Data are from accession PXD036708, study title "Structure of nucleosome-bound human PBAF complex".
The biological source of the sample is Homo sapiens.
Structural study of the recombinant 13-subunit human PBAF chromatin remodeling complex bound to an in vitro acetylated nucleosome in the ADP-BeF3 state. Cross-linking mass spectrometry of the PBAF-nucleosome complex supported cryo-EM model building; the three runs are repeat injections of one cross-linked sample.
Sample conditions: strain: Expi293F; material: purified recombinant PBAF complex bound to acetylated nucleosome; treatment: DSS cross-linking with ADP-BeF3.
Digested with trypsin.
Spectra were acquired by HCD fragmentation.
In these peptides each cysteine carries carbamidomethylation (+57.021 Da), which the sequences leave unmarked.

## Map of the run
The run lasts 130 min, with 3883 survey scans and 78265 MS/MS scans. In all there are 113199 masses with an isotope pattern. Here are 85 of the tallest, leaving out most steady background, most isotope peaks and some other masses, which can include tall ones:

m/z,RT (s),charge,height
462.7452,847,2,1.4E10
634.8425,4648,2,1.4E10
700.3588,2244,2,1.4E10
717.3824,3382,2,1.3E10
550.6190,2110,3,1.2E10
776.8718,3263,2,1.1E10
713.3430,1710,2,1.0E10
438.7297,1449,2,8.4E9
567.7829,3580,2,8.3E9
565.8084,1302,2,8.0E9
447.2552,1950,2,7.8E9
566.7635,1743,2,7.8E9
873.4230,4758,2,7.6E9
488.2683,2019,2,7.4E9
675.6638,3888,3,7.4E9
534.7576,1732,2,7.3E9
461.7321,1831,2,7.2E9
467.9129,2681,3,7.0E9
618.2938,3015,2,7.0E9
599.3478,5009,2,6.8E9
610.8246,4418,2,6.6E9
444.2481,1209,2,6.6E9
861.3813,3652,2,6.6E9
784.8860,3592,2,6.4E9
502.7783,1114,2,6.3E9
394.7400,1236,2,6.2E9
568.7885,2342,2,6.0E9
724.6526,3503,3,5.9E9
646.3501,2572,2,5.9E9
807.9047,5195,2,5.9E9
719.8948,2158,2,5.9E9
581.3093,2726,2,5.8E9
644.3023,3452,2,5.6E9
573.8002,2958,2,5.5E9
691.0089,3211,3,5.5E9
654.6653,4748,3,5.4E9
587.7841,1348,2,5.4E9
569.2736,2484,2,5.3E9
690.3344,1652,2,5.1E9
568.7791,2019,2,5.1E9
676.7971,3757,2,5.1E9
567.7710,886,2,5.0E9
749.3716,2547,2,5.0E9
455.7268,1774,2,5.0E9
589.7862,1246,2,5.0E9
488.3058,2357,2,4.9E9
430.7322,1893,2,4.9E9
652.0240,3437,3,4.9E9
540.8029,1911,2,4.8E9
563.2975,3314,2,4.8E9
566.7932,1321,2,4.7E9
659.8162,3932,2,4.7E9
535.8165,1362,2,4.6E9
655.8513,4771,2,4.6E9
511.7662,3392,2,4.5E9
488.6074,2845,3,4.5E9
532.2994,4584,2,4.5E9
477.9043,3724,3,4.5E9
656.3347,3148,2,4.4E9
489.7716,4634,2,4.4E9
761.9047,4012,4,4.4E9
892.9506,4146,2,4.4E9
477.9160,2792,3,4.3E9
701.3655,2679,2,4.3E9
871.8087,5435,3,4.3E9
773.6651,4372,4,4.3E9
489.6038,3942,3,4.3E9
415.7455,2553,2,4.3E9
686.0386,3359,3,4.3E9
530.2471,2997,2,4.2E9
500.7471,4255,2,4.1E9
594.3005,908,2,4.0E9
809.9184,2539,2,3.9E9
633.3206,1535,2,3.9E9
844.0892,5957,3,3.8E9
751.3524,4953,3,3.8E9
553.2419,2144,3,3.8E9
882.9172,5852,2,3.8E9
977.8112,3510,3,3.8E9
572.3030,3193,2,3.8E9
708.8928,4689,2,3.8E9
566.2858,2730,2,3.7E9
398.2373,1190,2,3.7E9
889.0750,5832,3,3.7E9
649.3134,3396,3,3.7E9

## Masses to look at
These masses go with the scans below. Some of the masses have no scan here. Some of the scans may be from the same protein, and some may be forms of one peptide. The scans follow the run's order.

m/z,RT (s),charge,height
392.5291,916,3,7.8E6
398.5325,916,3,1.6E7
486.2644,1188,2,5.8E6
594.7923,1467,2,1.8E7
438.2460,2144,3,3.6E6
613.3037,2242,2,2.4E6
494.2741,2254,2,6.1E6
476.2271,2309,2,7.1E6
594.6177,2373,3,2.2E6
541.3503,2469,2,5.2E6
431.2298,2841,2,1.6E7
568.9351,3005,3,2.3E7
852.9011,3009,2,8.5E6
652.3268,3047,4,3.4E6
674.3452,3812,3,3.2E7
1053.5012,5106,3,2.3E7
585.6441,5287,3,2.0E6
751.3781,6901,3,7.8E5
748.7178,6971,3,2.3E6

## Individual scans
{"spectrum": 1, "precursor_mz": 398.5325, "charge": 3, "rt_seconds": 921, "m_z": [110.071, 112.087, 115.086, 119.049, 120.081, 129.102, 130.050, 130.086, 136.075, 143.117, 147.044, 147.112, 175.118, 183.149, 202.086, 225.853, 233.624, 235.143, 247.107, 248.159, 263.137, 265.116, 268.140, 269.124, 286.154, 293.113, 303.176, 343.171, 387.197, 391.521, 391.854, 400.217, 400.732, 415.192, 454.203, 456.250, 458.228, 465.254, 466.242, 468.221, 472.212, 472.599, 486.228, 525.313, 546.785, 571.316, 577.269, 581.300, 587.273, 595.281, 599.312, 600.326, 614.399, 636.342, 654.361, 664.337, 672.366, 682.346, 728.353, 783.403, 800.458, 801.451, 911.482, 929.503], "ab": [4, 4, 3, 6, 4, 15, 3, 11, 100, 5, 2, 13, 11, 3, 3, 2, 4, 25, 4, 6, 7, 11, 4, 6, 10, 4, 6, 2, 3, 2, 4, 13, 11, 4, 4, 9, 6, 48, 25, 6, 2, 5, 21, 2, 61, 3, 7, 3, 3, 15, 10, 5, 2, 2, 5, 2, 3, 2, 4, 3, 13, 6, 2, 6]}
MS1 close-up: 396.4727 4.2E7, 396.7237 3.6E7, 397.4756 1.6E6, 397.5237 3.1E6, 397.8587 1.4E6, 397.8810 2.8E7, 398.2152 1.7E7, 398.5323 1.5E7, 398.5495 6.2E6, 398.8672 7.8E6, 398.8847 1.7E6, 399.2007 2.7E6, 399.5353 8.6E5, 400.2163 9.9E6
Plausible peptides:
#1 EREALEYQR | 0.99
Annotated peaks:
136.08 imm(Y)
466.24 y3
486.23 b4
595.28 y4
175.12 y1
599.31 b5
577.27 y4-H2O
269.12 b2-NH3
303.18 y2
468.22 b4-H2O
415.19 b3
728.35 b6
112.09 imm(R-NH3)
233.62 y3^2+
268.14 b2-H2O
581.30 b5-H2O
387.20 a3
571.32 a5

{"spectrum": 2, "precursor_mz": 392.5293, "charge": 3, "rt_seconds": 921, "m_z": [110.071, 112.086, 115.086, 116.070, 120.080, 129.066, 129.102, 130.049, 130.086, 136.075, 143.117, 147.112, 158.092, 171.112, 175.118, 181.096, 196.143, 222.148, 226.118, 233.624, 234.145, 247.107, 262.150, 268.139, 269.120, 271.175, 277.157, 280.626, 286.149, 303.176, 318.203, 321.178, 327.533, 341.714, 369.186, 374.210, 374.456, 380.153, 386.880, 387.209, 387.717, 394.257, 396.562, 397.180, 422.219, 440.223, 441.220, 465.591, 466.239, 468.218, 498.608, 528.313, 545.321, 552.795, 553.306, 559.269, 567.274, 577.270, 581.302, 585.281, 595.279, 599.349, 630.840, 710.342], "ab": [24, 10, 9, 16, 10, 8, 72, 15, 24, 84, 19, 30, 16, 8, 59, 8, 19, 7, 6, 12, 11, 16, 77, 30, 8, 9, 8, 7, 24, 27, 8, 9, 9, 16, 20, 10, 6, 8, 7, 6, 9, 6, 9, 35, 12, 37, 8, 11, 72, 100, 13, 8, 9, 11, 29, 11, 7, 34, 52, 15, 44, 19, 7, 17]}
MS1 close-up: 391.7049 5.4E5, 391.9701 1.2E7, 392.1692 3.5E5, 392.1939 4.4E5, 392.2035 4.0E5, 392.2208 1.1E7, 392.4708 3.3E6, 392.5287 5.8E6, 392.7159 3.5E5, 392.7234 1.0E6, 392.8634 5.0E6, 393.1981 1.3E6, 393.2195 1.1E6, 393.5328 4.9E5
Plausible peptides:
#1 E(-h2o)REALEYQR | 0.45
#2 ERE(-h2o)ALEYQR | 0.45
#3 another sequence or form | 0.10
Annotated peaks for the leading candidate:
468.22 b4
136.08 imm(Y)
466.24 y3
175.12 y1
581.30 b5
595.28 y4
440.22 a4
397.18 b3
577.27 y4-H2O
268.14 b2
553.31 a5
303.18 y2
286.15 y2-NH3
369.19 a3
710.34 b6
158.09 y1-NH3
233.62 y3^2+
112.09 imm(R-NH3)
380.15 b3-NH3

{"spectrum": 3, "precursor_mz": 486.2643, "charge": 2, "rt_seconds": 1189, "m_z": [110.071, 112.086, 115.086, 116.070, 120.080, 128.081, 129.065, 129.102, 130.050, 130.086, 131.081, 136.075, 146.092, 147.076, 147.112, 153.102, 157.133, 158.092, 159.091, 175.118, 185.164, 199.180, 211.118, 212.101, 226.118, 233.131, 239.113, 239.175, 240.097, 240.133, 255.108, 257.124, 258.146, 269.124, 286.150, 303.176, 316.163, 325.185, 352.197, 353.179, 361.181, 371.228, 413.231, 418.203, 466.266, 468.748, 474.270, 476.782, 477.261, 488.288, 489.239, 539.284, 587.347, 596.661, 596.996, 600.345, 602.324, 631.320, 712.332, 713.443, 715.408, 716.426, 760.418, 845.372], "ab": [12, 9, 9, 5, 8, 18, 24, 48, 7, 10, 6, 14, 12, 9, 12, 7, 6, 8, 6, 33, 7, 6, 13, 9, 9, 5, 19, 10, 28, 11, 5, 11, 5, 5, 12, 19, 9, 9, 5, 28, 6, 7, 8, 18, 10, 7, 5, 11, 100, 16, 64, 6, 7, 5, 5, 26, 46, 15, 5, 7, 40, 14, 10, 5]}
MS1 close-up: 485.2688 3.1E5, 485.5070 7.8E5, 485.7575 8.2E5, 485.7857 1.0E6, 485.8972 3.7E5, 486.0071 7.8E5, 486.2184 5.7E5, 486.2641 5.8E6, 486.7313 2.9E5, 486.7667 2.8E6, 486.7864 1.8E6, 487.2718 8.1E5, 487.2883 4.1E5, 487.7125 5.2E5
Plausible peptides:
#1 QQLLADRQ | 0.99
Annotated peaks:
477.26 p-H2O^2+
489.24 y4
602.32 y5
715.41 y6
240.10 b2-NH3
353.18 b3-NH3
129.07 y1-H2O
239.11 b2-H2O
303.18 y2
418.20 y3
286.15 y2-NH3
257.12 b2
466.27 b4-NH3
147.08 y1
112.09 imm(R-NH3)
413.23 b7^2+
130.05 y1-NH3
352.20 b3-H2O

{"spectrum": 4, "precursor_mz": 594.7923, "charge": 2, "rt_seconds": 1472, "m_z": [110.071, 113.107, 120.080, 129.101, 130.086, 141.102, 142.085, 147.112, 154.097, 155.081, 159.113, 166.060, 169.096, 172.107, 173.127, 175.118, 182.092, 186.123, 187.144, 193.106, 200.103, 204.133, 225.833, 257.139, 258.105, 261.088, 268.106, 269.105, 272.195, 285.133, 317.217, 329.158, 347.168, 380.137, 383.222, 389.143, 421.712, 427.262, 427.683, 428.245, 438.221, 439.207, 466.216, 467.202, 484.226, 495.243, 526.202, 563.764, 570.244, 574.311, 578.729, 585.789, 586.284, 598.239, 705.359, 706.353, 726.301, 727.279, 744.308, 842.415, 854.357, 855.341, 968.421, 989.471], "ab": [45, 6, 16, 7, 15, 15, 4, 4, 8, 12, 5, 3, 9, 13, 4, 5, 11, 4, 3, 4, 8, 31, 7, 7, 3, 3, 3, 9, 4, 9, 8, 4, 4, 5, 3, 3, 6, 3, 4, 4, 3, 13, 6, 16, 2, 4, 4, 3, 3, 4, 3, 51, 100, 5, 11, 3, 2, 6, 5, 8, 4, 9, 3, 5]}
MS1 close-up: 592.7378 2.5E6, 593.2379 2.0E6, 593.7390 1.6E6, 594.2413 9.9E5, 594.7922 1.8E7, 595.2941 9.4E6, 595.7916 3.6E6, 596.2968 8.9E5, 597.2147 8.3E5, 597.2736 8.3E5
Plausible peptides: no confident match

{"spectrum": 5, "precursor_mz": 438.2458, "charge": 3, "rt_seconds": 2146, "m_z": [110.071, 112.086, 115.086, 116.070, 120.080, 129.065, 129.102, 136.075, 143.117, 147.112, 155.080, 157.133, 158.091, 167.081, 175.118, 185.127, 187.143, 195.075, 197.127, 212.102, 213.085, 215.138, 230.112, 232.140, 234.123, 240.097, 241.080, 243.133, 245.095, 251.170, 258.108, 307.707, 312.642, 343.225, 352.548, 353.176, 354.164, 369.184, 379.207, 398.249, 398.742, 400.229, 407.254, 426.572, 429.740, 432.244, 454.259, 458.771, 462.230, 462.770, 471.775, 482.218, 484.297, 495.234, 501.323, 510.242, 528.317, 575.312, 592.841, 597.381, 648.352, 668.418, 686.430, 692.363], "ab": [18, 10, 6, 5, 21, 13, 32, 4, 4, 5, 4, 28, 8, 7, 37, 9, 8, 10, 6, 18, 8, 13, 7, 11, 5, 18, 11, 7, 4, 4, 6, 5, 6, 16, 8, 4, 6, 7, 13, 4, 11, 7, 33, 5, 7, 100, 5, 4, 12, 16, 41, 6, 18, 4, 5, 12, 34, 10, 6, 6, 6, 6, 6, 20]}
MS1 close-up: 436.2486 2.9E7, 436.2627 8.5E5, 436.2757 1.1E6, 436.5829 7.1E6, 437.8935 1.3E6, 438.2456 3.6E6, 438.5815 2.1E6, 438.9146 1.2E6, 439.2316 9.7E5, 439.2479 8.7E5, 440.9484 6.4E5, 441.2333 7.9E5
Plausible peptides:
#1 QELEQQRLIR | 0.60
#2 QLEEQQRLIR | 0.15
#3 another sequence or form | 0.25
Annotated peaks for the leading candidate:
432.24 p-H2O^3+
471.78 y7^2+
175.12 y1
528.32 y8^2+
407.25 y6^2+
240.10 b2-H2O
343.23 y5^2+
462.77 y7-H2O^2+
215.14 int. EL-CO
398.74 y6-NH3^2+
241.08 b2-NH3
112.09 imm(R-NH3)
158.09 y1-NH3
352.55 y8^3+
243.13 int. EL
230.11 a2
258.11 b2
592.84 y9^2+
482.22 b4-H2O
354.16 b3-NH3
668.42 y5-NH3
398.25 int. QRL

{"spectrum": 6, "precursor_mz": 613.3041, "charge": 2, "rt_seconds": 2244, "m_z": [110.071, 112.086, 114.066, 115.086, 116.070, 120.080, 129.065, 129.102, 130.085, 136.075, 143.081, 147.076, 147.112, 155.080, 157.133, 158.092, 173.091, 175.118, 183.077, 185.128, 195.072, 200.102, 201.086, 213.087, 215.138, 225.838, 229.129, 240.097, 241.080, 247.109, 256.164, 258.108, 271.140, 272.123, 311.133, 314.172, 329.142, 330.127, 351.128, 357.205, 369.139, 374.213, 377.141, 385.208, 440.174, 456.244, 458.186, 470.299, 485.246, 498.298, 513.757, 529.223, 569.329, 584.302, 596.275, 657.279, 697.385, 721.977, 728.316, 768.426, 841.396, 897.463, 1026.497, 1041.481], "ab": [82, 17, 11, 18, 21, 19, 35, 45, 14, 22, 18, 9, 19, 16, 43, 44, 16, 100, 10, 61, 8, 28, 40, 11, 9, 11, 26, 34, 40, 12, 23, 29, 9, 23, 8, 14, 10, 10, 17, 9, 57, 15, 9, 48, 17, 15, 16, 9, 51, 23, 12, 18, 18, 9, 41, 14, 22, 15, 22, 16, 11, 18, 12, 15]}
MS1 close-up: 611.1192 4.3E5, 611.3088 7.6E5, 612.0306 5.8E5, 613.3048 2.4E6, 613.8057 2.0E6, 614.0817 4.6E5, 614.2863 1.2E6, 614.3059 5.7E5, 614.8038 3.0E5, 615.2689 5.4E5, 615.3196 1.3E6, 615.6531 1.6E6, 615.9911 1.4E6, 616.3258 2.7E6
Plausible peptides: unknown

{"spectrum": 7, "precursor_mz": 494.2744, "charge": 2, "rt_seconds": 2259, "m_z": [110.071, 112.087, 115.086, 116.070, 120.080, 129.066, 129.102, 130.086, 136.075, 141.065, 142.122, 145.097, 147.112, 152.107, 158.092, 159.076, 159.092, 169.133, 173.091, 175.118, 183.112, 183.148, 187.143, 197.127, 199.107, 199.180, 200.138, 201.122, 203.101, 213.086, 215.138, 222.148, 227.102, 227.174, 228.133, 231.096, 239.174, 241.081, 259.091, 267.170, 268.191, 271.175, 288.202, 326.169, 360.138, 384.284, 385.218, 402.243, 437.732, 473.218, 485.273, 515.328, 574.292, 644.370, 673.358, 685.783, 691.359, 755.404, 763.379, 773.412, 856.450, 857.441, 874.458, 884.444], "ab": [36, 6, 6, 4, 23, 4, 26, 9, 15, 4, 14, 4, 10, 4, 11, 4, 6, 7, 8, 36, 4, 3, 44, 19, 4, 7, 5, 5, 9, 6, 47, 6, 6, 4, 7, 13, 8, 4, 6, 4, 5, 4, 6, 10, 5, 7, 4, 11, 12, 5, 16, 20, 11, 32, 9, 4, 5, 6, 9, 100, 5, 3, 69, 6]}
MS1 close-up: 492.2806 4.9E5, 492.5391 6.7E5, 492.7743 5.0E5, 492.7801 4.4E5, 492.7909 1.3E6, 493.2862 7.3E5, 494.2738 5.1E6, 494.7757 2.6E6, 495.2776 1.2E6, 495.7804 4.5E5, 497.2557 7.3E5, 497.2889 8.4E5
Plausible peptides:
#1 ITEELNLR | 0.99
Annotated peaks:
773.41 y6
874.46 y7
215.14 b2
187.14 a2
175.12 y1
644.37 y5
515.33 y4
197.13 b2-H2O
485.27 p-H2O^2+
231.10 int. TE
437.73 y7^2+
402.24 y3
158.09 y1-NH3
326.17 b3-H2O
203.10 int. TE-CO
228.13 int. LN
288.20 y2
755.40 y6-H2O
213.09 int. TE-H2O
259.09 int. EE
112.09 imm(R-NH3)
856.45 y7-H2O
200.14 int. LN-CO
360.14 int. TEE
473.22 b4
271.18 y2-NH3
241.08 int. EE-H2O
385.22 y3-NH3
857.44 y7-NH3

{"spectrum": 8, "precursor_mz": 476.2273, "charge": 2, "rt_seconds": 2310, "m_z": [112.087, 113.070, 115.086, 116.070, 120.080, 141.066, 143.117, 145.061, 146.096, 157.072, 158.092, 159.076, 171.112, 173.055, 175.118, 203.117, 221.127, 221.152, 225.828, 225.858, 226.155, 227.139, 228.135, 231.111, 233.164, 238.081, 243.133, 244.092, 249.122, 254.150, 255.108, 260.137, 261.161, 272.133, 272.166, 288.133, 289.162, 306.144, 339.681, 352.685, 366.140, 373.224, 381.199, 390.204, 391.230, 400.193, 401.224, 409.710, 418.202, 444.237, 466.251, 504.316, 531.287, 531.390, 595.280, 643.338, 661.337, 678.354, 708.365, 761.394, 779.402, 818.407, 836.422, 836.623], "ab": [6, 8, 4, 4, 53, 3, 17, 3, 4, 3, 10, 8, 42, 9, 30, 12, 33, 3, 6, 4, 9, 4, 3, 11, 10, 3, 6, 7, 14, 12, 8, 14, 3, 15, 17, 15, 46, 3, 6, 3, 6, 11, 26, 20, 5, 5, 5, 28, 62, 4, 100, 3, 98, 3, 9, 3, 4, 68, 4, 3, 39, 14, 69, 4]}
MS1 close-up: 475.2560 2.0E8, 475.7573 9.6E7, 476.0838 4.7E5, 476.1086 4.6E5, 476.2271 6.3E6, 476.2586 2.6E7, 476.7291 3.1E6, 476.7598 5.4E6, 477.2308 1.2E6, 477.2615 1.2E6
Relative to scan 1, this peptide measures about 242.14 Da lighter. Shared peaks include that scan's y1 and y4. Shifted by that mass: that scan's b3 to 173.06 (b1 here), b4 to 244.09 (b2 here).
Plausible peptides:
#1 (carb)-EALEYQR | 0.90
Annotated peaks:
779.40 y6
175.12 y1
381.20 y6-H2O^2+
390.20 y6^2+
158.09 y1-NH3
595.28 y4
173.06 b1
244.09 b2
112.09 imm(R-NH3)
708.37 y5
145.06 a1
761.39 y6-H2O

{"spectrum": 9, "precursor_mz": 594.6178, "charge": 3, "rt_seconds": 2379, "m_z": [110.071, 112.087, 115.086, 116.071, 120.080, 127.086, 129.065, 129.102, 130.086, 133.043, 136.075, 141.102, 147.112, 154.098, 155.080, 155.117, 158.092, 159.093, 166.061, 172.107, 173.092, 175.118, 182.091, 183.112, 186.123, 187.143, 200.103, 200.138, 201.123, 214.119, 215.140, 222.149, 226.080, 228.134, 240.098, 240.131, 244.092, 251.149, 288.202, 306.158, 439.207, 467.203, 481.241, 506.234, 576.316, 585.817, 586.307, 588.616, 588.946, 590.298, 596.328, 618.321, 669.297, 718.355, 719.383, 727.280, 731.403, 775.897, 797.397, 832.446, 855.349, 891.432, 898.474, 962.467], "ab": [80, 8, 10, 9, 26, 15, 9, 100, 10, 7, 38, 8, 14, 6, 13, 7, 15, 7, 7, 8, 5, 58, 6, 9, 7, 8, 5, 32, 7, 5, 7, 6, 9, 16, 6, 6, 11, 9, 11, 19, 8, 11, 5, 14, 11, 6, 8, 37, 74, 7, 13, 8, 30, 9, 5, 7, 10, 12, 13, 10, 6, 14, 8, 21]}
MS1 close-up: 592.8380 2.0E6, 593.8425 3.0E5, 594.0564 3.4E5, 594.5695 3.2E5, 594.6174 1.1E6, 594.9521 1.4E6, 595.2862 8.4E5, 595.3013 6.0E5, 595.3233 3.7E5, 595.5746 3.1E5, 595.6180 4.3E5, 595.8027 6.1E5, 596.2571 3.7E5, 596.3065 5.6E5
Plausible peptides:
#1 QAFHMEQLKYAEMR | 0.99
Annotated peaks:
110.07 imm(H)
588.95 p-NH3^3+
175.12 y1
136.08 imm(Y)
588.62 p-H2O^3+
669.30 y5
120.08 imm(F)
306.16 y2
158.09 y1-NH3
506.23 y4
797.40 y6
467.20 b4-NH3
718.36 y11^2+
112.09 imm(R-NH3)
172.11 a2
727.28 b6-NH3
855.35 b7-NH3
182.09 b2-H2O
200.10 b2

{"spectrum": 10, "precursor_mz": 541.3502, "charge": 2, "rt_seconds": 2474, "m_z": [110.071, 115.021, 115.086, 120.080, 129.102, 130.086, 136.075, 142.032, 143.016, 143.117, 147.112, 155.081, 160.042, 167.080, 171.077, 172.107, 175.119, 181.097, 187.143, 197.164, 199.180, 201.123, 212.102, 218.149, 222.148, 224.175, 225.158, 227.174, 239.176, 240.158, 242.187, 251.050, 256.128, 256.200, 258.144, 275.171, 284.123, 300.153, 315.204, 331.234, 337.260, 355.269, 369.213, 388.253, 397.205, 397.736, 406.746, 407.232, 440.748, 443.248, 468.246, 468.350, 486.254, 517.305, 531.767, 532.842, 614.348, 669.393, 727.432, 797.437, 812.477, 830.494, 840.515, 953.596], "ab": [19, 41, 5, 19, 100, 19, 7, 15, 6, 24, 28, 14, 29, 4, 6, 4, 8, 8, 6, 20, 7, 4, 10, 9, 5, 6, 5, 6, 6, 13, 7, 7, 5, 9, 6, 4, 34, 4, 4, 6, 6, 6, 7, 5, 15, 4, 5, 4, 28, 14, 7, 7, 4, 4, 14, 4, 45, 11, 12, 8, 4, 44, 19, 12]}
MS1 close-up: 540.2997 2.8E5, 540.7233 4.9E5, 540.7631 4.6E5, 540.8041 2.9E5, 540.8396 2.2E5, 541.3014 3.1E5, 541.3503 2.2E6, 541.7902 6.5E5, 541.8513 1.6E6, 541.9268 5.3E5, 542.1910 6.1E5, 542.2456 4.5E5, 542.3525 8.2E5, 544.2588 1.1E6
Plausible peptides:
#1 KIIIPEIQK | 0.99
Annotated peaks:
129.10 y1-H2O
614.35 y5
147.11 y1
840.52 y7
130.09 y1-NH3
727.43 y6
953.60 y8
242.19 b2
468.35 b4
468.25 int. PEIQ
258.14 y2-NH3
337.26 b3-H2O
355.27 b3
224.18 b2-H2O
388.25 y3
225.16 b2-NH3
275.17 y2
532.84 p-NH3^2+

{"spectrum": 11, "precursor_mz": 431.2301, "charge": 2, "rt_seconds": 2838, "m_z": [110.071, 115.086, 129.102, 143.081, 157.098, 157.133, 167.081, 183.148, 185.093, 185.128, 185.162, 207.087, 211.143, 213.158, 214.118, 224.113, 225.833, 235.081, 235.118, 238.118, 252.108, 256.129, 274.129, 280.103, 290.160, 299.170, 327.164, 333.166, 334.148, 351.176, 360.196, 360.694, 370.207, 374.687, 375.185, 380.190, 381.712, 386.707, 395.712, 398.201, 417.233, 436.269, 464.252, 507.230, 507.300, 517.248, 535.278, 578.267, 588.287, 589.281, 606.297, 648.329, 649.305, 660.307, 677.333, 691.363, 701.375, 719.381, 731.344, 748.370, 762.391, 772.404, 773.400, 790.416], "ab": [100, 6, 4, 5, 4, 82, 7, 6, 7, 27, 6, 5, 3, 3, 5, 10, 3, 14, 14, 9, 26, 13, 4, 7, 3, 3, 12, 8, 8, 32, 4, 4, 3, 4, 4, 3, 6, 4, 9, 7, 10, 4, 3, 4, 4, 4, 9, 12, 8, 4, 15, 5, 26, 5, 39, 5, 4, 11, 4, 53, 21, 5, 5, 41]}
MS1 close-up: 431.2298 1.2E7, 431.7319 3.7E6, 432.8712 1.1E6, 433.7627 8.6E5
Plausible peptides: no peptide assigned

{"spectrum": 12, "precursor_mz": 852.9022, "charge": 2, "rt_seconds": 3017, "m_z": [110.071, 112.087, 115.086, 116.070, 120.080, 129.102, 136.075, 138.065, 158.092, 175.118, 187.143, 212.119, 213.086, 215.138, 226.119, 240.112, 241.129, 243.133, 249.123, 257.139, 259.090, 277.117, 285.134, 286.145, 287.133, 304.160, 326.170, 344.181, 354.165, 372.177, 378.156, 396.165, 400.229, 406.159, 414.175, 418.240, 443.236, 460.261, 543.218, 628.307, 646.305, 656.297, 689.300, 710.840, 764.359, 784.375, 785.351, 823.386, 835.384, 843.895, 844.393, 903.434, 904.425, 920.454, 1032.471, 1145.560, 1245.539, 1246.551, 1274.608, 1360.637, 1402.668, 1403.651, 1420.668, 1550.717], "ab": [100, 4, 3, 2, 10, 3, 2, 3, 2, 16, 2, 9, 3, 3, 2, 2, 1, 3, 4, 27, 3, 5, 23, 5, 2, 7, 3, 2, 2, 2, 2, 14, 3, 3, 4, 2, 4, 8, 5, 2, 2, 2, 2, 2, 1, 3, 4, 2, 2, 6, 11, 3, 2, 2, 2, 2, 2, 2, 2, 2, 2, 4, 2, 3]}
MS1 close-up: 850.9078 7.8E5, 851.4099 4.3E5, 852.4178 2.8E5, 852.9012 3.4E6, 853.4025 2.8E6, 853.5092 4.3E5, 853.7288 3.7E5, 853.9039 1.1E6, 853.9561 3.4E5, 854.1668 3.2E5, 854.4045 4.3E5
Plausible peptides:
#1 HFEELETIMDRER | 0.99
Annotated peaks:
110.07 imm(H)
257.14 a2
285.13 b2
175.12 y1
396.17 b3-H2O
844.39 p-NH3^2+
120.08 imm(F)
460.26 y3
304.16 y2
843.90 p-H2O^2+
277.12 int. FE
543.22 b4
443.24 y3-NH3
249.12 int. FE-CO
414.18 b3
1403.65 y11-NH3
112.09 imm(R-NH3)
785.35 b6
406.16 int. FEE
784.38 y12^2+
243.13 int. EL
215.14 int. TI
903.43 y7-NH3
1550.72 y12-NH3
326.17 int. LET-H2O
259.09 int. EE
1032.47 y8-NH3
656.30 b5
1145.56 y9-NH3
1246.55 b10 isotope
710.84 y11^2+
354.17 int. EEL-H2O
1245.54 b10
187.14 int. TI-CO
158.09 y1-NH3
920.45 y7
344.18 int. LET
287.13 y2-NH3
689.30 y5-NH3
1420.67 y11
628.31 a5
1274.61 y10-NH3
1402.67 y11-H2O
372.18 int. EEL

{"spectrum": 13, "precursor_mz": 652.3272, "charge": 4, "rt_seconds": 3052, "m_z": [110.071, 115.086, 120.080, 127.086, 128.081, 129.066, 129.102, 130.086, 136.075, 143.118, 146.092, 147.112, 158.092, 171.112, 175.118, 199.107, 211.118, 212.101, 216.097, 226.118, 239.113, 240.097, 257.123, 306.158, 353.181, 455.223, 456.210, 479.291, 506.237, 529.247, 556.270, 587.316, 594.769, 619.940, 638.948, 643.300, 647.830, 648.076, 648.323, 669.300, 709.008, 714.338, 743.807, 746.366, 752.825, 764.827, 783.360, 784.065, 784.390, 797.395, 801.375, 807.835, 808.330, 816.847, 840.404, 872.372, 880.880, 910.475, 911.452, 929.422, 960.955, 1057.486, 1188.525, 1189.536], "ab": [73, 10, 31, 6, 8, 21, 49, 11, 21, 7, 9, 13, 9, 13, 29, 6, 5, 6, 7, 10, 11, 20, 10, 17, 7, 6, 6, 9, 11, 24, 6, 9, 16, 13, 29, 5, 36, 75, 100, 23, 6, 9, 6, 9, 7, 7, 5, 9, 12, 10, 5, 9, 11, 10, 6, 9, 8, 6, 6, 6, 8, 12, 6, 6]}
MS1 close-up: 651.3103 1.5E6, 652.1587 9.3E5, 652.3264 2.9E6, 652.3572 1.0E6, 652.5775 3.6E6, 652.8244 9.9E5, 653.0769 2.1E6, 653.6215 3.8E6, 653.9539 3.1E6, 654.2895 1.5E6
Relative to scan 9, this peptide measures about 824.45 Da heavier. Shared peaks include scan 9's y1, y2, y4, y5 and y6.
Plausible peptides:
#1 QQLLADRQAFHMEQLKYAEMR | 0.90
Annotated peaks:
648.32 p-NH3^4+ isotope
648.08 p-NH3^4+
110.07 imm(H)
647.83 p-H2O^4+
120.08 imm(F)
175.12 y1
669.30 y5
136.08 imm(Y)
240.10 b2-NH3
306.16 y2
239.11 b2-H2O
506.24 y4
797.40 y6
257.12 b2
746.37 y18^3+
784.07 y19^3+
158.09 y1-NH3
960.96 y15-NH3^2+
353.18 b3-NH3
840.40 b14-NH3^2+
910.48 y7
783.36 y12-NH3^2+

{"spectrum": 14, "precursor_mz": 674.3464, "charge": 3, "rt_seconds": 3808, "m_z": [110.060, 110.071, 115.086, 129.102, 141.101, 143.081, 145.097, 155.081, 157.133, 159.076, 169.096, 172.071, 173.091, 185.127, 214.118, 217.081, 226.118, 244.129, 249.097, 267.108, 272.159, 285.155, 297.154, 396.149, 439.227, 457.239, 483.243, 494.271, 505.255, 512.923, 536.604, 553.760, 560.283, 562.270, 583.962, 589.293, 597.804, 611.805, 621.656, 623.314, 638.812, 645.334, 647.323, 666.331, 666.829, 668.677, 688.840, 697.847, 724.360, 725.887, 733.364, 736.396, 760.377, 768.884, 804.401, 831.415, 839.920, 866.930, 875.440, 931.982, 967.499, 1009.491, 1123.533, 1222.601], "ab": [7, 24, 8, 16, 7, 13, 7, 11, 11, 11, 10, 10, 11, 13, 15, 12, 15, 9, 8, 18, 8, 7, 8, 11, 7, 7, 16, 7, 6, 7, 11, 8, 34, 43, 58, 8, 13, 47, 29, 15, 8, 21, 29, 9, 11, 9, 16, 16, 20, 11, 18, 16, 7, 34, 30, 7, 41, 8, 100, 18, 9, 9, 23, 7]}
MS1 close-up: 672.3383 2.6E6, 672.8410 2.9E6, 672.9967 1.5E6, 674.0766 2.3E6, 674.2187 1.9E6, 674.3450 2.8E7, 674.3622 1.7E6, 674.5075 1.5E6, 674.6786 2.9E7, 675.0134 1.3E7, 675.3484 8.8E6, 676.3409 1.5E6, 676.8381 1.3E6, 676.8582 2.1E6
Plausible peptides: unassigned

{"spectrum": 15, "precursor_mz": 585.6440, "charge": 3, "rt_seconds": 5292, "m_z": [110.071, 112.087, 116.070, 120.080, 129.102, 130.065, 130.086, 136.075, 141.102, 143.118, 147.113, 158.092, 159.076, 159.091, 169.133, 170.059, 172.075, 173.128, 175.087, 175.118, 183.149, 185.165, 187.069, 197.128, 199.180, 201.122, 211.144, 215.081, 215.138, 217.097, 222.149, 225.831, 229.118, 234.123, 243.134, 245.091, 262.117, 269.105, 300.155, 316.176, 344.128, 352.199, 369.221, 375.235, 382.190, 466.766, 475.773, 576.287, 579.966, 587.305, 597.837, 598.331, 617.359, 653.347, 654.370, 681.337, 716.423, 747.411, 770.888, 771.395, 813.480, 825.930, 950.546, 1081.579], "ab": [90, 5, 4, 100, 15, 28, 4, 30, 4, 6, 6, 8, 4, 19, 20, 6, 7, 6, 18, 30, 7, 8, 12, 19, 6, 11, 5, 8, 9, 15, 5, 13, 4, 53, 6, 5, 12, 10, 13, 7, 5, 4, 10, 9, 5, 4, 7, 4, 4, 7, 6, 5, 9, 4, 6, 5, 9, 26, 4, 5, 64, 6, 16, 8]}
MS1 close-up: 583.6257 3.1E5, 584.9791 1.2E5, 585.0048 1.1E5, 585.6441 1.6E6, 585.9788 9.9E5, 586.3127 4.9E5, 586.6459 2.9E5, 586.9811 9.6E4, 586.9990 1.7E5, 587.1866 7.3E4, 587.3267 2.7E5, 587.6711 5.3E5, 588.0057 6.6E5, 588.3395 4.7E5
Plausible peptides:
#1 NFGELLMHPVLESLR | 0.99
Annotated peaks:
120.08 imm(F)
110.07 imm(H)
813.48 y7
234.12 a2
175.12 y1
747.41 y13^2+
169.13 int. PV-CO
197.13 int. PV
950.55 y8
300.16 int. GEL
262.12 b2
187.07 int. GE
201.12 int. SL
269.11 int. MH
617.36 y5
375.24 y3
716.42 y6
215.14 int. EL-CO
1081.58 y9
158.09 y1-NH3
475.77 y8^2+
597.84 y10^2+
243.13 int. EL
173.13 int. SL-CO
654.37 y11^2+
382.19 int. LMH
112.09 imm(R-NH3)
245.09 b2-NH3
466.77 y8-H2O^2+
159.08 int. GE-CO
579.97 p-NH3^3+

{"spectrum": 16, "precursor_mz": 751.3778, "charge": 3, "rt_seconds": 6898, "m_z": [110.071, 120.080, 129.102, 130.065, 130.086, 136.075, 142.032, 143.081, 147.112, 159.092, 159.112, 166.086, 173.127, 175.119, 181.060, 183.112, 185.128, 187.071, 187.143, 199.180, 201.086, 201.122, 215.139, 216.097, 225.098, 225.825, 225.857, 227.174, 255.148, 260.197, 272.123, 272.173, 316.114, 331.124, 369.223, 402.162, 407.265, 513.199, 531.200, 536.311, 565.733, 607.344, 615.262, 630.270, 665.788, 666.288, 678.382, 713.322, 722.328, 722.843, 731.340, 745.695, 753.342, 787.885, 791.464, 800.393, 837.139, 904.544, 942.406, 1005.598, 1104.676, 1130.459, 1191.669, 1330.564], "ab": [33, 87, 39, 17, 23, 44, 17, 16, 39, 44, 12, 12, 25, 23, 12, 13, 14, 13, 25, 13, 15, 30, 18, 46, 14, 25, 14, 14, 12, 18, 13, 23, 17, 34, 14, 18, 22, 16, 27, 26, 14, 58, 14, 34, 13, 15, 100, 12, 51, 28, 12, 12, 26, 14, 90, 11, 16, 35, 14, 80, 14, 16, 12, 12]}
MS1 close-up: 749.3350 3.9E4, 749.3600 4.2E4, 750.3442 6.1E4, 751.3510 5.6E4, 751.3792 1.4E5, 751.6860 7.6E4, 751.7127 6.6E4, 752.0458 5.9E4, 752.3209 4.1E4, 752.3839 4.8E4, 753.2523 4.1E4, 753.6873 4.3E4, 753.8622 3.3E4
Plausible peptides:
#1 SQDAEVGDGTTSVTLLAAEFLK | 0.99
Annotated peaks:
678.38 y6
791.46 y7
120.08 imm(F)
1005.60 y9
607.34 y5
216.10 b2
147.11 y1
129.10 y1-H2O
904.54 y8
331.12 b3
630.27 b6
201.12 int. VT
531.20 b5
536.31 y4
173.13 int. VT-CO
187.14 int. TL-CO
130.09 y1-NH3
407.27 y3
402.16 b4
260.20 y2
215.14 int. TL
316.11 int. DAE
1130.46 b12-H2O
143.08 int. AA
513.20 b5-H2O
201.09 int. AE
227.17 int. LL
1104.68 y10
185.13 int. LA
199.18 int. LL-CO
187.07 int. DA
183.11 int. VT-H2O
272.12 int. VGD
1330.56 b14-H2O
745.70 p-NH3^3+

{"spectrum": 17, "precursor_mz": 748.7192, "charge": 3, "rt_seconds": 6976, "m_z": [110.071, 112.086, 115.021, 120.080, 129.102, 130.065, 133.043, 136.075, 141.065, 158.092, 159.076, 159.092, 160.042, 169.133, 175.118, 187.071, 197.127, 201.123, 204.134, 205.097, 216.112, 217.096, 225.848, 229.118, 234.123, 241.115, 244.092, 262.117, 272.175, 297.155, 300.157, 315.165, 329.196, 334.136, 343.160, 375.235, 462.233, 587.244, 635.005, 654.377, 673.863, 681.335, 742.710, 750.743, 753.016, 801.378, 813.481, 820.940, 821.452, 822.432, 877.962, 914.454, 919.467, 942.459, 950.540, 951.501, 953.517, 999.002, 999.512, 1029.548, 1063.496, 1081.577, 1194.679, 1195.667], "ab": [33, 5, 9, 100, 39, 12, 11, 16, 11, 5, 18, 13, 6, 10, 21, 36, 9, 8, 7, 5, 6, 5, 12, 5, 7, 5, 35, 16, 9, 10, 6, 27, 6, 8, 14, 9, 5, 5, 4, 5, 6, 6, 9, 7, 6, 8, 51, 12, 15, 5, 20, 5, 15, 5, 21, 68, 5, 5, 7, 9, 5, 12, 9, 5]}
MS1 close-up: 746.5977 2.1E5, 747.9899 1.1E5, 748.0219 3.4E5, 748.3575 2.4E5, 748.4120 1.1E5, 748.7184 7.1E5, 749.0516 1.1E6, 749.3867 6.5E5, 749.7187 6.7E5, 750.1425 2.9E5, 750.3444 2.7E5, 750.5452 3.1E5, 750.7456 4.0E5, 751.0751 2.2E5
Compared with scan 15, the neutral mass is about 489.23 Da heavier. Shared peaks include scan 15's y1, y3, y7, y8, y9 and y11^2+.
Plausible peptides:
#1 GEGVFNFGELLMHPVLESLR | 0.99
Annotated peaks:
120.08 imm(F)
951.50 y16^2+
813.48 y7
187.07 b2
244.09 b3
110.07 imm(H)
315.17 a4
175.12 y1
950.54 y8
877.96 y15^2+
159.08 a2
262.12 int. FN
343.16 b4
1081.58 y9
820.94 y14^2+
169.13 int. PV-CO
375.24 y3
1029.55 y18^2+
197.13 int. PV
1194.68 y10
742.71 p-H2O^3+
334.14 int. FGE
201.12 int. SL
234.12 int. FN-CO
300.16 int. GEL
205.10 int. FG
158.09 y1-NH3
587.24 b6-NH3
654.38 y11^2+
112.09 imm(R-NH3)

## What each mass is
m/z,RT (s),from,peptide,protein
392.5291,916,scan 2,E(-h2o)REALEYQR (site uncertain),SMARCC2
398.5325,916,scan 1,EREALEYQR,SMARCC2
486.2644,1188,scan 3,QQLLADRQ,SMARCC2
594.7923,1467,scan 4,unknown,-
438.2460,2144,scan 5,QELEQQRLIR (uncertain),-
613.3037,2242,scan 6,unknown,-
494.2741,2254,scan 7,ITEELNLR,VPS72
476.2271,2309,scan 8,(carb)-EALEYQR,SMARCC2
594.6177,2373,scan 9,QAFHMEQLKYAEMR,SMARCC2
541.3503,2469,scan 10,KIIIPEIQK,CSE1L
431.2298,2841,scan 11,unknown,-
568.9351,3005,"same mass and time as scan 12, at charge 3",HFEELETIMDRER,SMARCC2
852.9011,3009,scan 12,HFEELETIMDRER,SMARCC2
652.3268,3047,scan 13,QQLLADRQAFHMEQLKYAEMR,SMARCC2
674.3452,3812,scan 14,unknown,-
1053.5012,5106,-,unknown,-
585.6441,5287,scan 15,NFGELLMHPVLESLR,PSMD13
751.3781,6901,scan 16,SQDAEVGDGTTSVTLLAAEFLK,CCT7
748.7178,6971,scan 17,GEGVFNFGELLMHPVLESLR,PSMD13

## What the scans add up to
- Scans 1, 2, 3, 8, 9, 12 and 13: 6 peptides of SWI/SNF complex subunit SMARCC2 (SMARCC2, Q8TAQ2). These scans cover residues 905-945 of its 1214 residues.
- Scans 15 and 17: 2 peptides of 26S proteasome non-ATPase regulatory subunit 13 (PSMD13, Q9UNM6). These scans cover residues 207-226 of its 376 residues.